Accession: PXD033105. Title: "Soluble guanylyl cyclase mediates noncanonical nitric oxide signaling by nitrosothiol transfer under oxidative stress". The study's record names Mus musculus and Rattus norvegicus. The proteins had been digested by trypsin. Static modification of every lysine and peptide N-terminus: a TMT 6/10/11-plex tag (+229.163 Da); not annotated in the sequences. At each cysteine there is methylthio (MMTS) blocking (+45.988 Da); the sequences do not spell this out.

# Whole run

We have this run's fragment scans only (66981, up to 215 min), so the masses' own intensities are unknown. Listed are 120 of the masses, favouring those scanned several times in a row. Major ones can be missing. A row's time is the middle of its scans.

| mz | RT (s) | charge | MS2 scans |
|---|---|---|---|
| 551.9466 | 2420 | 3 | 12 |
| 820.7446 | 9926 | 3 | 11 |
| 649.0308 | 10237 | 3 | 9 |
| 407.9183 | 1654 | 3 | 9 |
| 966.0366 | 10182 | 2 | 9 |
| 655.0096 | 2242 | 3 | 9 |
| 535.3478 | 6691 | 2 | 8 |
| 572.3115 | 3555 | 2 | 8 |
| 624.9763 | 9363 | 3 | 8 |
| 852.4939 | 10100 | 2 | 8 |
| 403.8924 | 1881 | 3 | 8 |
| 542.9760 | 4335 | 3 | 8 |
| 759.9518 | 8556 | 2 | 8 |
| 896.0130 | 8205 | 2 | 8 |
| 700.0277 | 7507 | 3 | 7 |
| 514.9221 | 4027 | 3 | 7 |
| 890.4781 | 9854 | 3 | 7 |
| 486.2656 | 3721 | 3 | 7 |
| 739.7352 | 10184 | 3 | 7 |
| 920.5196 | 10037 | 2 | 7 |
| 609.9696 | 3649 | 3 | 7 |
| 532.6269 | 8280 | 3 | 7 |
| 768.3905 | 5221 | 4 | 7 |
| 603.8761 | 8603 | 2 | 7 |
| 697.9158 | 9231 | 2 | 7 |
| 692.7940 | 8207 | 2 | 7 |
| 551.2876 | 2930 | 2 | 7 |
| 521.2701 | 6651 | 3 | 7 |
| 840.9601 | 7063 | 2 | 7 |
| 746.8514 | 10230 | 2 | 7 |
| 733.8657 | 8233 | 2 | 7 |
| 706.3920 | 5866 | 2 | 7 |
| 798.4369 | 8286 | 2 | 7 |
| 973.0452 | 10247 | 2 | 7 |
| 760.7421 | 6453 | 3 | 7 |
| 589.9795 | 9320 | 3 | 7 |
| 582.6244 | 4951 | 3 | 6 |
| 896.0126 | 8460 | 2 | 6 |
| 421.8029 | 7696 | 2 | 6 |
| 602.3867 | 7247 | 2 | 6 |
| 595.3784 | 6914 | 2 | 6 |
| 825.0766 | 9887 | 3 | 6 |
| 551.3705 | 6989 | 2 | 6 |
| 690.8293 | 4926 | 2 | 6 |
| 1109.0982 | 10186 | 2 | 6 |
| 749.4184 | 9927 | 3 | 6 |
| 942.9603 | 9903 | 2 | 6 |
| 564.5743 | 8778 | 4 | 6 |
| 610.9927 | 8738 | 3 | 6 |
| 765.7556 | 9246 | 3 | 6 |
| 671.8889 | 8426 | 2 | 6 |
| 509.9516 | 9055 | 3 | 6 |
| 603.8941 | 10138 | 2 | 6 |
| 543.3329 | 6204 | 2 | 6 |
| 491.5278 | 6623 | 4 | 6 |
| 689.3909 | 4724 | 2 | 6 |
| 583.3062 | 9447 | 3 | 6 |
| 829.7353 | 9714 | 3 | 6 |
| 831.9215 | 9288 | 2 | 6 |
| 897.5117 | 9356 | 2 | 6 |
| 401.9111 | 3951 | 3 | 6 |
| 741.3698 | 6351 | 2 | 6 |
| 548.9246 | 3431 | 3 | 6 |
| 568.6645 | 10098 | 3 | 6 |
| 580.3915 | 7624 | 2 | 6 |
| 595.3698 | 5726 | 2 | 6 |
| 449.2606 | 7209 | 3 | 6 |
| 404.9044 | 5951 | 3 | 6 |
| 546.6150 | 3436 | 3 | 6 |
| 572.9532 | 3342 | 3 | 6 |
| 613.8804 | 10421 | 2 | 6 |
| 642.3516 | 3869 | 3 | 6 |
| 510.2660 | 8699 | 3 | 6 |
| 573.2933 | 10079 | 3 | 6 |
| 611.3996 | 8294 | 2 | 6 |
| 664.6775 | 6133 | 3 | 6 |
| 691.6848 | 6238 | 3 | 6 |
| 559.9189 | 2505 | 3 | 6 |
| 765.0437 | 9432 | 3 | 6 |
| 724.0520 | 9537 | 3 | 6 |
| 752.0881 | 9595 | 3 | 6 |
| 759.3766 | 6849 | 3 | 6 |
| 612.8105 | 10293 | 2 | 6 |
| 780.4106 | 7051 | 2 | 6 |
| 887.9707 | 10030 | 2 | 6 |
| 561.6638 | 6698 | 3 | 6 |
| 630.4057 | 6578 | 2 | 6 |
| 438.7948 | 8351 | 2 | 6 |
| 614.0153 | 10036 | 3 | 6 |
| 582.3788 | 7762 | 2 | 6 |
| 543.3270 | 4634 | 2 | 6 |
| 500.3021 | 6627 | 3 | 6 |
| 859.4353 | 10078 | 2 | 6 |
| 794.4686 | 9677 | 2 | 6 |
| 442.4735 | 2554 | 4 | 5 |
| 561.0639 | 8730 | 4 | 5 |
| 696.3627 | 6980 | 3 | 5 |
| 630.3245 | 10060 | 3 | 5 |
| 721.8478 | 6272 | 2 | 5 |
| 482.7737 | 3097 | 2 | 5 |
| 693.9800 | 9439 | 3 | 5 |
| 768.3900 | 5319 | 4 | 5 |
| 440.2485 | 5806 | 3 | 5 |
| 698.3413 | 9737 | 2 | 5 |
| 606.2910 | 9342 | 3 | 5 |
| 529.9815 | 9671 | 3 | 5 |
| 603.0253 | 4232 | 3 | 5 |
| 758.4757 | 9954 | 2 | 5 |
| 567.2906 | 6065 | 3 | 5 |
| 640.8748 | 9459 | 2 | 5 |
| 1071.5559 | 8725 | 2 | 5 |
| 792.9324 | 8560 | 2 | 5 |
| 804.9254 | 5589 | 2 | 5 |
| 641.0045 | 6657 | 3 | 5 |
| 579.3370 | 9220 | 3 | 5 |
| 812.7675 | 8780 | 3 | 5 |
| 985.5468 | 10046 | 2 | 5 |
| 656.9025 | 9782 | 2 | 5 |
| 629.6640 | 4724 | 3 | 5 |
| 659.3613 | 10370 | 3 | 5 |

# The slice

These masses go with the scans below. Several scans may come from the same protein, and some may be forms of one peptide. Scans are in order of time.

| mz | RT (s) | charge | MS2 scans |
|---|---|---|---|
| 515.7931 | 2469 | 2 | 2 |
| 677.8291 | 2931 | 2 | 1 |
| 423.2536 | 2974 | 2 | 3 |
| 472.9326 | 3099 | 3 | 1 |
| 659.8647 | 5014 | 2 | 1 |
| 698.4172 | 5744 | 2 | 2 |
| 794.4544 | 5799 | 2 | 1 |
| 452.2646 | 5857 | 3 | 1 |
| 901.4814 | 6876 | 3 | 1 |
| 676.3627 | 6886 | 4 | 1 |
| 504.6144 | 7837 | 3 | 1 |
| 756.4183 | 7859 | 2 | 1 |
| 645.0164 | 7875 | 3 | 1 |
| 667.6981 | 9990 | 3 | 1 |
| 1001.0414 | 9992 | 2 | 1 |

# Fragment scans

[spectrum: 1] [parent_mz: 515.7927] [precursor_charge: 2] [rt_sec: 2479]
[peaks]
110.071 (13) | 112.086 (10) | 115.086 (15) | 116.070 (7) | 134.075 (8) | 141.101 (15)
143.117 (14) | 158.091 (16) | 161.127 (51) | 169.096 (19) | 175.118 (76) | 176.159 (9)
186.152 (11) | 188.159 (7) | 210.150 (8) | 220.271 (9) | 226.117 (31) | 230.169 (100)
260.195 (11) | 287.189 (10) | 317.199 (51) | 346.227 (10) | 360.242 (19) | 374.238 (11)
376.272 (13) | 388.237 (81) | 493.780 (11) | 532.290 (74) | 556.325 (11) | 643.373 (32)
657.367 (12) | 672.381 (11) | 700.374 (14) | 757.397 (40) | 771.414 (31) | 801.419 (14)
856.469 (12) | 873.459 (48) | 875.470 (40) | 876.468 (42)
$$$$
Candidate sequences: {"GSTGPAGVR": "99%"}
Source protein: Collagen alpha-2(I) chain (Col1a2, P02466, Rattus norvegicus)
Assigned peaks: 112.09 imm R-NH3, 158.09 y1-NH3, 175.12 y1, 226.12 internal GPA, 230.17 intact tag, 287.19 b1, 346.23 a2, 532.29 b4, 556.33 y6, 657.37 y7, 672.38 a6, 700.37 b6, 757.40 b7, 856.47 b8

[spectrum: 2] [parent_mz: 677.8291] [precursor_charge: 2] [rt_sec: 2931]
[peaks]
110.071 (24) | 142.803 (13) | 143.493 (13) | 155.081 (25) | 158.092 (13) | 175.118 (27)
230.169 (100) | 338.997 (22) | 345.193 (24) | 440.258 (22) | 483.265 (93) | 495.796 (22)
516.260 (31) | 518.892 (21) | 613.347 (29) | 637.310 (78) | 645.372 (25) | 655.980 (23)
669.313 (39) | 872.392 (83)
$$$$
Candidate sequences: {"DGNPGSDGPPGR": "90%"}
Source protein: Collagen alpha-2(I) chain (Col1a2, P02466, Rattus norvegicus)
Assigned peaks: 155.08 internal PG, 158.09 y1-NH3, 175.12 y1, 230.17 intact tag, 345.19 b1, 483.27 y5, 516.26 b3, 669.31 parent-NH3++, 872.39 b7

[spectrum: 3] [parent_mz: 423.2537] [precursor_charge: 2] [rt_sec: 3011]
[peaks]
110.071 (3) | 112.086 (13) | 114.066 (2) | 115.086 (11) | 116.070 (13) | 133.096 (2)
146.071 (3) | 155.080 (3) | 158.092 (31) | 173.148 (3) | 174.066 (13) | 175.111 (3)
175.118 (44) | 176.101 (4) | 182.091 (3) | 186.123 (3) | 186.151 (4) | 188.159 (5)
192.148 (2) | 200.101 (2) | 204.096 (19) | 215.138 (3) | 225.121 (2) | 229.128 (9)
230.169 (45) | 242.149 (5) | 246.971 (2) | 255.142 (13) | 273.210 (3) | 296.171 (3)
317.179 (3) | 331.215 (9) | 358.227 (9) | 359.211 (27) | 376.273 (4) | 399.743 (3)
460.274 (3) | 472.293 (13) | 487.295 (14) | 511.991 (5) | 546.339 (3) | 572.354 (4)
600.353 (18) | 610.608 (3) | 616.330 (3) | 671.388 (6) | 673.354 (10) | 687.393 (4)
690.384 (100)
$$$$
Candidate sequences: unidentified

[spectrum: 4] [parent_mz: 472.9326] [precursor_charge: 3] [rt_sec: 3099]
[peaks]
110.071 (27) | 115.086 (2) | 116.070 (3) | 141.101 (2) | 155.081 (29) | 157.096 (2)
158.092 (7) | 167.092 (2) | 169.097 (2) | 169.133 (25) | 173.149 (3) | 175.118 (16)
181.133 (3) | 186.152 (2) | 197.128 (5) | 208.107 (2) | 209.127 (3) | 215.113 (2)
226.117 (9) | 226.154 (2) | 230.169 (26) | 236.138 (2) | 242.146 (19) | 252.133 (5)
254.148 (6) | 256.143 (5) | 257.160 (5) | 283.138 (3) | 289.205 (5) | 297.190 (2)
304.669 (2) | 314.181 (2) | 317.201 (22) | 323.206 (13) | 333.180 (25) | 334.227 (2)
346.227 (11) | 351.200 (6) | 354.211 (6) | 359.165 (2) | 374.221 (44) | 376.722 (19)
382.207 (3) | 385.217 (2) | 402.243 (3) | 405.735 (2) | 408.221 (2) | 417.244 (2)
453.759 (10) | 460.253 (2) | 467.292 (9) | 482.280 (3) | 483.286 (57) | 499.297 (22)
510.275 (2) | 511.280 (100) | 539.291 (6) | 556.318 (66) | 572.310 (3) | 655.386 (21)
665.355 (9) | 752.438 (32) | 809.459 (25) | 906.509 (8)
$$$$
Candidate sequences: {"SGHPGPVGPAGVR": "99%"}
Source protein: Collagen alpha-2(I) chain (Col1a2, P02466, Rattus norvegicus)
Assigned peaks: 110.07 imm H, 141.10 internal PA-CO, 155.08 internal PG, 157.10 internal VG, 158.09 y1-NH3, 169.10 internal PA, 169.13 internal PV-CO, 175.12 y1, 197.13 internal PV, 226.12 internal GPA, 230.17 intact tag, 252.13 internal PGP, 254.15 internal GPV, 256.14 b3++, 257.16 y2-NH3, 283.14 internal GPAG, 289.21 a1, 304.67 b4++, 314.18 y3-NH3, 317.20 b1, 333.18 b5++, 346.23 a2, 351.20 internal PGPV, 374.22 b2, 376.72 y8++, 385.22 y4-NH3, 402.24 y4, 408.22 internal PGPVG, 453.76 y10++, 483.29 a3, 499.30 y5, 511.28 b3, 539.29 y6-NH3, 556.32 y6, 572.31 b11++, 655.39 y7, 665.36 b5, 752.44 y8, 809.46 y9, 906.51 y10

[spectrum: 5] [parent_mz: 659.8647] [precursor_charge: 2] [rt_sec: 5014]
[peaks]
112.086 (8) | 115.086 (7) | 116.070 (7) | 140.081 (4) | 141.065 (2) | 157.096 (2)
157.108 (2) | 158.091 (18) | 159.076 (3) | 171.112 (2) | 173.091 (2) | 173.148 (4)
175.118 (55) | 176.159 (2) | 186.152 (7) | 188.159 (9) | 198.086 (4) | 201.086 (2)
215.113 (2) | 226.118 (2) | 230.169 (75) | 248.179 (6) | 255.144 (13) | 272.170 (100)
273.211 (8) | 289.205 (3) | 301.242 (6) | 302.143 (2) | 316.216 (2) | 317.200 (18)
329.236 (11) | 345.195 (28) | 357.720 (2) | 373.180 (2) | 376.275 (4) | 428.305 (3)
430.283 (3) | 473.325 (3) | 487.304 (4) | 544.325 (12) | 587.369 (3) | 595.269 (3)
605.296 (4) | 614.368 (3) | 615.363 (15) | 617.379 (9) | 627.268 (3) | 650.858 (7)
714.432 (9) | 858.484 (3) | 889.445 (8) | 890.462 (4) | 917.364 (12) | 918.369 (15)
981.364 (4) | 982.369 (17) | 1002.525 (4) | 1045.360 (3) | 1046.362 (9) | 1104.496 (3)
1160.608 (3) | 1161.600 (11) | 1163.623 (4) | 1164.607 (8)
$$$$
Candidate sequences: {"SLGGAVGSAASGR": "99%"}
Source protein: RING-type E3 ubiquitin transferase (Znrf2, A0ABK0LSC4, Rattus norvegicus)
Assigned peaks: 112.09 imm R-NH3, 157.11 y1-H2O, 158.09 y1-NH3, 175.12 y1, 215.11 y2-NH3, 230.17 intact tag, 289.21 a1, 302.14 y3-NH3, 317.20 b1, 373.18 y4-NH3, 430.28 b2, 487.30 b3, 544.33 b4, 587.37 a5, 605.30 y7, 615.36 b5, 650.86 parent-H2O++, 714.43 b6, 858.48 b8, 889.45 y11, 1002.53 y12

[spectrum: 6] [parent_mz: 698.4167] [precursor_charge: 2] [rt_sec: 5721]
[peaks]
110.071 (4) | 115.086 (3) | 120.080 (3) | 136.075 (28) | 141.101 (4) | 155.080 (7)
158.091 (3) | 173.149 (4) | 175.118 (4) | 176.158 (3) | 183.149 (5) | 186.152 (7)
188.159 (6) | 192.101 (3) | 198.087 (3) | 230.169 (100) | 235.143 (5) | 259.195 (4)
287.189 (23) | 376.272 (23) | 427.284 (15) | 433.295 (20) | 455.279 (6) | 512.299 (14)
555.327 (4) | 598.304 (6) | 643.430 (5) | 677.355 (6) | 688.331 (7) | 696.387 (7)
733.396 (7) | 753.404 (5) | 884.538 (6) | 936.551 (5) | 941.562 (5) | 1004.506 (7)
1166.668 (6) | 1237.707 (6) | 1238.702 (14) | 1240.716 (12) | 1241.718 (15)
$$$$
Candidate sequences: {"GPAGPSGPIGK": "99%"}
Source protein: Collagen alpha-2(I) chain (Col1a2, P02466, Rattus norvegicus)
Assigned peaks: 230.17 intact tag, 259.20 a1, 287.19 b1, 376.27 y1, 427.28 a3, 433.30 y2, 455.28 b3, 512.30 b4, 555.33 y10++, 643.43 y4, 696.39 b6, 753.40 b7, 884.54 y7, 941.56 y8

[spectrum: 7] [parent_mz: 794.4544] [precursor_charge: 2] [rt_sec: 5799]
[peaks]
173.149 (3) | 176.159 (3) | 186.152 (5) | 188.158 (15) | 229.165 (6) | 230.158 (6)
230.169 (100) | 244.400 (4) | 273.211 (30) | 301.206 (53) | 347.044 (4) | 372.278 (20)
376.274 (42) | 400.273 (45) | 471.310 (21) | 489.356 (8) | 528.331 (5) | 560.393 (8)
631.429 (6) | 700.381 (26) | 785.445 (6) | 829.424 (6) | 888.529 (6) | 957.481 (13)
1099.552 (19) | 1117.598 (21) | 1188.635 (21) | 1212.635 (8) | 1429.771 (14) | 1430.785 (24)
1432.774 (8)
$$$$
Candidate sequences: {"AVAGGDEQAAIK": "99%"}
Source protein: RanBP-type and C3HC4-type zinc finger-containing protein 1 (Rbck1, Q9WUB0, Mus musculus)
Assigned peaks: 230.17 intact tag, 273.21 a1, 301.21 b1, 372.28 a2, 376.27 y1, 400.27 b2, 471.31 b3, 489.36 y2, 528.33 b4, 560.39 y3, 631.43 y4, 700.38 b6, 785.45 parent-H2O++, 829.42 b7, 888.53 y6, 957.48 b8, 1099.55 b10, 1117.60 y9, 1188.64 y10, 1212.64 b11

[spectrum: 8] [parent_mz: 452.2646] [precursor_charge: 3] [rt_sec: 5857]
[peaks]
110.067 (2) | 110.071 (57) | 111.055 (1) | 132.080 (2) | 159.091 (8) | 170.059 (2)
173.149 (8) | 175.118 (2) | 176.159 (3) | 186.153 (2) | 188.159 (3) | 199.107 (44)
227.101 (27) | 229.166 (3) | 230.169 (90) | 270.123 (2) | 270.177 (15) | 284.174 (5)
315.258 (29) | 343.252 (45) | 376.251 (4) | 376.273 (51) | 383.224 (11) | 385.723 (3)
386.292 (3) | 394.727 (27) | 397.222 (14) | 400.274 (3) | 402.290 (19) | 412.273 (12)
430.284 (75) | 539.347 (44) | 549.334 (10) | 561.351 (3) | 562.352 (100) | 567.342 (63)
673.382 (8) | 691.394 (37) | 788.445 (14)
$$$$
Candidate sequences: {"LSHPEWK": "99%"}
Source protein: Collagen alpha-2(I) chain (Col1a2, P02466, Rattus norvegicus)
Assigned peaks: 110.07 imm H, 159.09 imm W, 199.11 internal PE-CO, 227.10 internal PE, 230.17 intact tag, 284.17 b3++, 315.26 a1, 343.25 b1, 376.27 y1, 385.72 y4-H2O++, 394.73 y4++, 397.22 b5++, 402.29 a2, 412.27 b2-H2O, 430.28 b2, 539.35 a3, 549.33 b3-H2O, 562.35 y2, 567.34 b3, 673.38 y3-H2O, 691.39 y3, 788.45 y4

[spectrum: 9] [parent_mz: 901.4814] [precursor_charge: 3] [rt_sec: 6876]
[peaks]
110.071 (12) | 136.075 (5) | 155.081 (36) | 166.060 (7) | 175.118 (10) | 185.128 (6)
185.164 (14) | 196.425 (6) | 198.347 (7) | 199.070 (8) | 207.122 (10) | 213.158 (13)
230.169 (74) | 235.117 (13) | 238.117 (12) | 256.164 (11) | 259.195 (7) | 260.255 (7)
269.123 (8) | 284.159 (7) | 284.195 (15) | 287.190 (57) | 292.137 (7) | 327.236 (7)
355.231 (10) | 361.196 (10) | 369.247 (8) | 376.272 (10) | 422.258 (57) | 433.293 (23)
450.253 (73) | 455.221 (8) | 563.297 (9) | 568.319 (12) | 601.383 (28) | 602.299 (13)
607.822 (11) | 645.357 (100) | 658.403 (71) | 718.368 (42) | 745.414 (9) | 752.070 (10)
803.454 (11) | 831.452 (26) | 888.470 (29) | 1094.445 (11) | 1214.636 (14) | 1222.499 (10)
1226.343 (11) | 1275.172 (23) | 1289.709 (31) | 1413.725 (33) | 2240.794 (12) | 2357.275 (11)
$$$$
Candidate sequences: {"GYPGNIGPTGAAGAPGPHGSVGPAGK": "90%"}
Source protein: Collagen alpha-2(I) chain (Col1a2, P02466, Rattus norvegicus)
Assigned peaks: 110.07 imm H, 136.08 imm Y, 155.08 internal PG, 207.12 internal PH-CO, 230.17 intact tag, 235.12 internal PH, 259.20 a1, 269.12 internal PGN, 287.19 b1, 292.14 internal GPH, 376.27 y1, 422.26 a2, 433.29 y2, 450.25 b2, 455.22 internal PTGAAG, 568.32 y10++, 601.38 y4, 645.36 y12++, 658.40 y5, 718.37 b5, 803.45 a6, 831.45 b6, 888.47 b7, 1214.64 b11, 1289.71 y12, 1413.73 b14

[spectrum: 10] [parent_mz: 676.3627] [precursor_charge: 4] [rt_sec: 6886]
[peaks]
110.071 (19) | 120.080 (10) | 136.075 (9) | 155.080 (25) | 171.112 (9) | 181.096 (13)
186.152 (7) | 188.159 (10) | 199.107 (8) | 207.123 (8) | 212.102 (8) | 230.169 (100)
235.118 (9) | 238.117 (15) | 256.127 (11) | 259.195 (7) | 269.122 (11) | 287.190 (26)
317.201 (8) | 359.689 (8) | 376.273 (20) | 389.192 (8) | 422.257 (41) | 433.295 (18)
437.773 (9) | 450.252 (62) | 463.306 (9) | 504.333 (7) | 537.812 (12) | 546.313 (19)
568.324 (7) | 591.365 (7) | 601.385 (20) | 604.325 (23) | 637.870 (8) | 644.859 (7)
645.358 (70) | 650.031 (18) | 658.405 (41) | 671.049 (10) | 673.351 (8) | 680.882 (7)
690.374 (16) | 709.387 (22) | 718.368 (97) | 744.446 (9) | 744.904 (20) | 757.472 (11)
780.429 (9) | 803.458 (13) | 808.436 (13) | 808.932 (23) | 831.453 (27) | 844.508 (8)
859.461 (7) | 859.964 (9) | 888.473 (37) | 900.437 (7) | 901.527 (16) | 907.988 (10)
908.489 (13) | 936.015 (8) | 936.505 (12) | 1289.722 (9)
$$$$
The same neutral mass as scan 9, at another charge and at about the same time. The peaks in common include scan 9's b7, y1, y2, y4, y5, y10++, y12 and y12++.
Candidate sequences: {"GYPGNIGPTGAAGAPGPHGSVGPAGK": "99%"}
Source protein: Collagen alpha-2(I) chain (Col1a2, P02466, Rattus norvegicus)
Assigned peaks: 110.07 imm H, 136.08 imm Y, 155.08 internal PG, 171.11 internal IG, 181.10 internal PT-H2O, 199.11 internal PT, 207.12 internal PH-CO, 230.17 intact tag, 235.12 internal PH, 238.12 internal GPT-H2O, 256.13 internal GPT, 259.20 a1, 269.12 internal PGN, 287.19 b1, 376.27 y1, 389.19 internal PGPH, 422.26 a2, 433.30 y2, 450.25 b2, 504.33 y3, 568.32 y10++, 601.39 y4, 604.33 b4, 645.36 y12++, 658.41 y5, 680.88 y13++, 690.37 a5, 709.39 y14++, 718.37 b5, 744.90 y15++, 757.47 y6, 780.43 y16++, 803.46 a6, 808.93 y17++, 831.45 b6, 844.51 y7, 859.46 y18++, 859.96 y18++ isotope, 888.47 b7, 901.53 y8, 907.99 y19++, 908.49 y19++ isotope, 936.51 y20++, 1289.72 y12

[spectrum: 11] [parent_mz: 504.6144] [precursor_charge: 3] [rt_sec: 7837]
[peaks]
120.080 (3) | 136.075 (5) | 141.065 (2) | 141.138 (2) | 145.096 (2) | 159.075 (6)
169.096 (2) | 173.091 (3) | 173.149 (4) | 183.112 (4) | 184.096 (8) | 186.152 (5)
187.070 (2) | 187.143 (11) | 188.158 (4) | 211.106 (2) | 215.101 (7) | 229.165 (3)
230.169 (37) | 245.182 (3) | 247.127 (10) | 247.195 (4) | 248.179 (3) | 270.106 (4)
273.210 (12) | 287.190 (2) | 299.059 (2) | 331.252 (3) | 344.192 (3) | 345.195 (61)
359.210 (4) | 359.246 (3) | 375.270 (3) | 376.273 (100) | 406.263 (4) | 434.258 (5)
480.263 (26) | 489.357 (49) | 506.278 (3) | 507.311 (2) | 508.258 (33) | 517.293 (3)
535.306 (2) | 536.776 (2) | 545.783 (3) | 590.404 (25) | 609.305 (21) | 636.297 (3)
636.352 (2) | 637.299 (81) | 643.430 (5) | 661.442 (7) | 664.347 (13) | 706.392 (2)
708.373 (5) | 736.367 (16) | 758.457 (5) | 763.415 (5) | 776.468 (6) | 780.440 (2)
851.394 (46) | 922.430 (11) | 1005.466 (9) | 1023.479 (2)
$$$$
Candidate sequences: {"DYEVDATLK": "99%"}
Source protein: Collagen alpha-2(I) chain (Col1a2, P02466, Rattus norvegicus)
Assigned peaks: 136.08 imm Y, 145.10 internal AT-CO, 159.08 internal DA-CO, 173.09 internal AT, 187.07 internal DA, 215.10 internal VD, 230.17 intact tag, 245.18 y2++, 287.19 y3-NH3++, 345.20 b1, 359.25 y1-NH3, 376.27 y1, 480.26 a2, 489.36 y2, 508.26 b2, 590.40 y3, 609.31 a3, 637.30 b3, 643.43 y4-H2O, 661.44 y4, 708.37 a4, 736.37 b4, 758.46 y5-H2O, 776.47 y5, 851.39 b5, 922.43 b6, 1005.47 b7-H2O, 1023.48 b7

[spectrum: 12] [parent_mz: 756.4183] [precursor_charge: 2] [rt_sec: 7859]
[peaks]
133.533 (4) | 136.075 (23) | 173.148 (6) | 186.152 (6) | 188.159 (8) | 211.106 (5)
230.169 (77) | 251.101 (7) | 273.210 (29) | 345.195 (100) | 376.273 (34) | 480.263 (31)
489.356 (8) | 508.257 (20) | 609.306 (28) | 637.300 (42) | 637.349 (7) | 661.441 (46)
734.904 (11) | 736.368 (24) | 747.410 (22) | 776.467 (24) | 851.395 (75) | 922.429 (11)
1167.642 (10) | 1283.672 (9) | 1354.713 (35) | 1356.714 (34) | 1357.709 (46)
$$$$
Same neutral mass as scan 11, in a different charge state and at about the same time. Shared peaks include scan 11's b3, b4, b5, b6, y1, y2, y4 and y5.
Candidate sequences: {"DYEVDATLK": "99%"}
Source protein: Collagen alpha-2(I) chain (Col1a2, P02466, Rattus norvegicus)
Assigned peaks: 136.08 imm Y, 230.17 intact tag, 345.20 b1, 376.27 y1, 480.26 a2, 489.36 y2, 508.26 b2, 609.31 a3, 637.30 b3, 661.44 y4, 736.37 b4, 747.41 parent-H2O++, 776.47 y5, 851.40 b5, 922.43 b6, 1167.64 y8

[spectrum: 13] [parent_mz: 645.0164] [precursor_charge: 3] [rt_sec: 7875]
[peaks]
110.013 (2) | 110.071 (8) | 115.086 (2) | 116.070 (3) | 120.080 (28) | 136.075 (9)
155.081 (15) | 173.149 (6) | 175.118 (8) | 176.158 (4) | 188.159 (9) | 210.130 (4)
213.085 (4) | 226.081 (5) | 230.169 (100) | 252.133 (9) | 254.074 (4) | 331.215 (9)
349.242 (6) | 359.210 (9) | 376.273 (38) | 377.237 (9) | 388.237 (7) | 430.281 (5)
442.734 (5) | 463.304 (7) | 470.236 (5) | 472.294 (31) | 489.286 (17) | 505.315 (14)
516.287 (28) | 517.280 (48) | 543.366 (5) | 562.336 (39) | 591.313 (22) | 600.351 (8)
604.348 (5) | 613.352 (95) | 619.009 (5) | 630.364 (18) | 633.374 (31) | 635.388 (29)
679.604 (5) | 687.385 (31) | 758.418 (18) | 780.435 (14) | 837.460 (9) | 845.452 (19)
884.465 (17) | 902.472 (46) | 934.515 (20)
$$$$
Candidate sequences: {"TGEIGASGPPGFAGEK": "99%"}
Source protein: Collagen alpha-2(I) chain (Col1a2, P02466, Rattus norvegicus)
Assigned peaks: 120.08 imm F, 155.08 internal GP, 230.17 intact tag, 252.13 internal GPP, 331.22 b1, 376.27 y1, 388.24 b2, 470.24 internal PPGFA, 489.29 a3, 505.32 y2, 516.29 y8++, 517.28 b3, 562.34 y3, 630.36 b4, 633.37 y4, 687.39 b5, 758.42 b6, 780.44 y5, 837.46 y6, 845.45 b7, 884.47 b8-H2O, 902.47 b8, 934.52 y7

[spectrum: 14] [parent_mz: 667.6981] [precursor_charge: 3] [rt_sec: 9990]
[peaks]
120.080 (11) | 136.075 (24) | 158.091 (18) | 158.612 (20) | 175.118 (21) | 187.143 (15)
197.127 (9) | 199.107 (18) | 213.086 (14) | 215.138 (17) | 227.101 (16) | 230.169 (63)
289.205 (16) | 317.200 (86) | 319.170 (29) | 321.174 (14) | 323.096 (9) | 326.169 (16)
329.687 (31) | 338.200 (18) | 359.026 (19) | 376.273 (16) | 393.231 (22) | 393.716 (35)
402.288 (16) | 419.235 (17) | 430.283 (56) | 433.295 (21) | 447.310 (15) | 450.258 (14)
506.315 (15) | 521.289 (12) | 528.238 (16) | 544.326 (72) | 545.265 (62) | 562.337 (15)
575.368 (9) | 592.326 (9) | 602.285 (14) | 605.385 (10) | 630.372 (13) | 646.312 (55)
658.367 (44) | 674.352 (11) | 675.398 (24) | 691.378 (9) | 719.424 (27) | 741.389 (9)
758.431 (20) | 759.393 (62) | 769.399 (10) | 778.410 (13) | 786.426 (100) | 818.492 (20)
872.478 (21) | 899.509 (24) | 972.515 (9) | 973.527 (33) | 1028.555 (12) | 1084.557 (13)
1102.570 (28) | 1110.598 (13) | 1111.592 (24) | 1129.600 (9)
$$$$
Candidate sequences: {"SLNNQIETLLTPEGSR": "99%"}
Source protein: Collagen alpha-2(I) chain (Col1a2, P02466, Rattus norvegicus)
Assigned peaks: 158.09 y1-NH3, 175.12 y1, 187.14 internal TL-CO, 197.13 internal TL-H2O, 199.11 internal TP, 215.14 internal TL, 227.10 internal PE, 230.17 intact tag, 289.21 a1, 317.20 b1, 319.17 y3, 402.29 a2, 430.28 b2, 528.24 y5-NH3, 544.33 b3, 545.27 y5, 630.37 a4, 646.31 y6, 658.37 b4, 741.39 y7-H2O, 758.43 a5, 759.39 y7, 769.40 b5-NH3, 786.43 b5, 872.48 y8, 899.51 b6, 973.53 y9, 1028.56 b7, 1084.56 y10-H2O, 1102.57 y10, 1111.59 b8-H2O, 1129.60 b8

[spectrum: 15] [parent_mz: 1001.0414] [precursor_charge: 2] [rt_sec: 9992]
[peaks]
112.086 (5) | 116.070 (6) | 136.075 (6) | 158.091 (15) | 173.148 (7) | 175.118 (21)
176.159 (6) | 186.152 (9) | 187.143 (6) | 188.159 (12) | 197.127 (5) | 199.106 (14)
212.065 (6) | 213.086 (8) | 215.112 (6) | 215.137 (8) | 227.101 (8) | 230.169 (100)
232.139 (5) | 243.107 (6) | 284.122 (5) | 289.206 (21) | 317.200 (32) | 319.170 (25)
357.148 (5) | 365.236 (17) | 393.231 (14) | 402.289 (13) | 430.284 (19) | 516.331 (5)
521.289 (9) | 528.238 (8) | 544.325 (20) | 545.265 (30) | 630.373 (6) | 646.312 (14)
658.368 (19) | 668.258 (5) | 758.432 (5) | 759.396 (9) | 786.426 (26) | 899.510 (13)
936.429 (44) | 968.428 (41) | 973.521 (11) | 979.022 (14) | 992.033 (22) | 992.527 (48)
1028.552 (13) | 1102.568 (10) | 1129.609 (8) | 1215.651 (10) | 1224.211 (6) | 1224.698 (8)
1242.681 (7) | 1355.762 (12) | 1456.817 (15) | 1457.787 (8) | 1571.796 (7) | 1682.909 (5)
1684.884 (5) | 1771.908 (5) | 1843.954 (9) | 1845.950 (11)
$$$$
The same neutral mass as scan 14, at another charge and at about the same time. Recurring here: that scan's b8, y1, y3, y5, y6, y7, y9 and y10.
Candidate sequences: {"SLNNQIETLLTPEGSR": "98%"}
Source protein: Collagen alpha-2(I) chain (Col1a2, P02466, Rattus norvegicus)
Assigned peaks: 112.09 imm R-NH3, 158.09 y1-NH3, 175.12 y1, 187.14 internal TL-CO, 197.13 internal TL-H2O, 199.11 internal TP, 215.11 internal NQ-CO, 215.14 internal TL, 227.10 internal PE, 230.17 intact tag, 243.11 internal NQ, 284.12 internal PEG, 289.21 a1, 317.20 b1, 319.17 y3, 357.15 internal NNQ, 402.29 a2, 430.28 b2, 516.33 a3, 528.24 y5-NH3, 544.33 b3, 545.27 y5, 630.37 a4, 646.31 y6, 658.37 b4, 758.43 a5, 759.40 y7, 786.43 b5, 899.51 b6, 973.52 y9, 992.03 parent-H2O++, 992.53 parent-NH3++, 1028.55 b7, 1102.57 y10, 1129.61 b8, 1215.65 y11, 1242.68 b9, 1355.76 b10, 1456.82 b11, 1571.80 y14, 1682.91 b13, 1684.88 y15

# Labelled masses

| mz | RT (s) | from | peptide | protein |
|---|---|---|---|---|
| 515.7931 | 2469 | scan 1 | GSTGPAGVR | Col1a2 |
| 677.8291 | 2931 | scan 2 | DGNPGSDGPPGR | Col1a2 |
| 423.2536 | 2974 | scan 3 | unknown | - |
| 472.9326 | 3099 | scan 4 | SGHPGPVGPAGVR | Col1a2 |
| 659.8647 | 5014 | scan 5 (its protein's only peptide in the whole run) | SLGGAVGSAASGR | Znrf2 (rests on one peptide) |
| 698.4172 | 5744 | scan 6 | GPAGPSGPIGK | Col1a2 |
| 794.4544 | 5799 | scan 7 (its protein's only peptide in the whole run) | AVAGGDEQAAIK | Rbck1 (rests on one peptide) |
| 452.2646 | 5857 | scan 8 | LSHPEWK | Col1a2 |
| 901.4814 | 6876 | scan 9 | GYPGNIGPTGAAGAPGPHGSVGPAGK | Col1a2 |
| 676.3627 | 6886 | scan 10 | GYPGNIGPTGAAGAPGPHGSVGPAGK | Col1a2 |
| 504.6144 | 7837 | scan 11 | DYEVDATLK | Col1a2 |
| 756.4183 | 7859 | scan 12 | DYEVDATLK | Col1a2 |
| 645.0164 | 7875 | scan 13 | TGEIGASGPPGFAGEK | Col1a2 |
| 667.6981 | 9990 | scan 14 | SLNNQIETLLTPEGSR | Col1a2 |
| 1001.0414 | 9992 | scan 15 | SLNNQIETLLTPEGSR | Col1a2 |

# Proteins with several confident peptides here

- Scans 1, 2, 4, 6, 8, 9, 10, 11, 12, 13, 14 and 15: 9 peptides of Collagen alpha-2(I) chain (Col1a2, P02466, Rattus norvegicus). These scans cover residues 430-438, 837-852, 933-944, 955-980, 1060-1070, 1074-1086, 1138-1162 and 1174-1180 of its 1372 residues.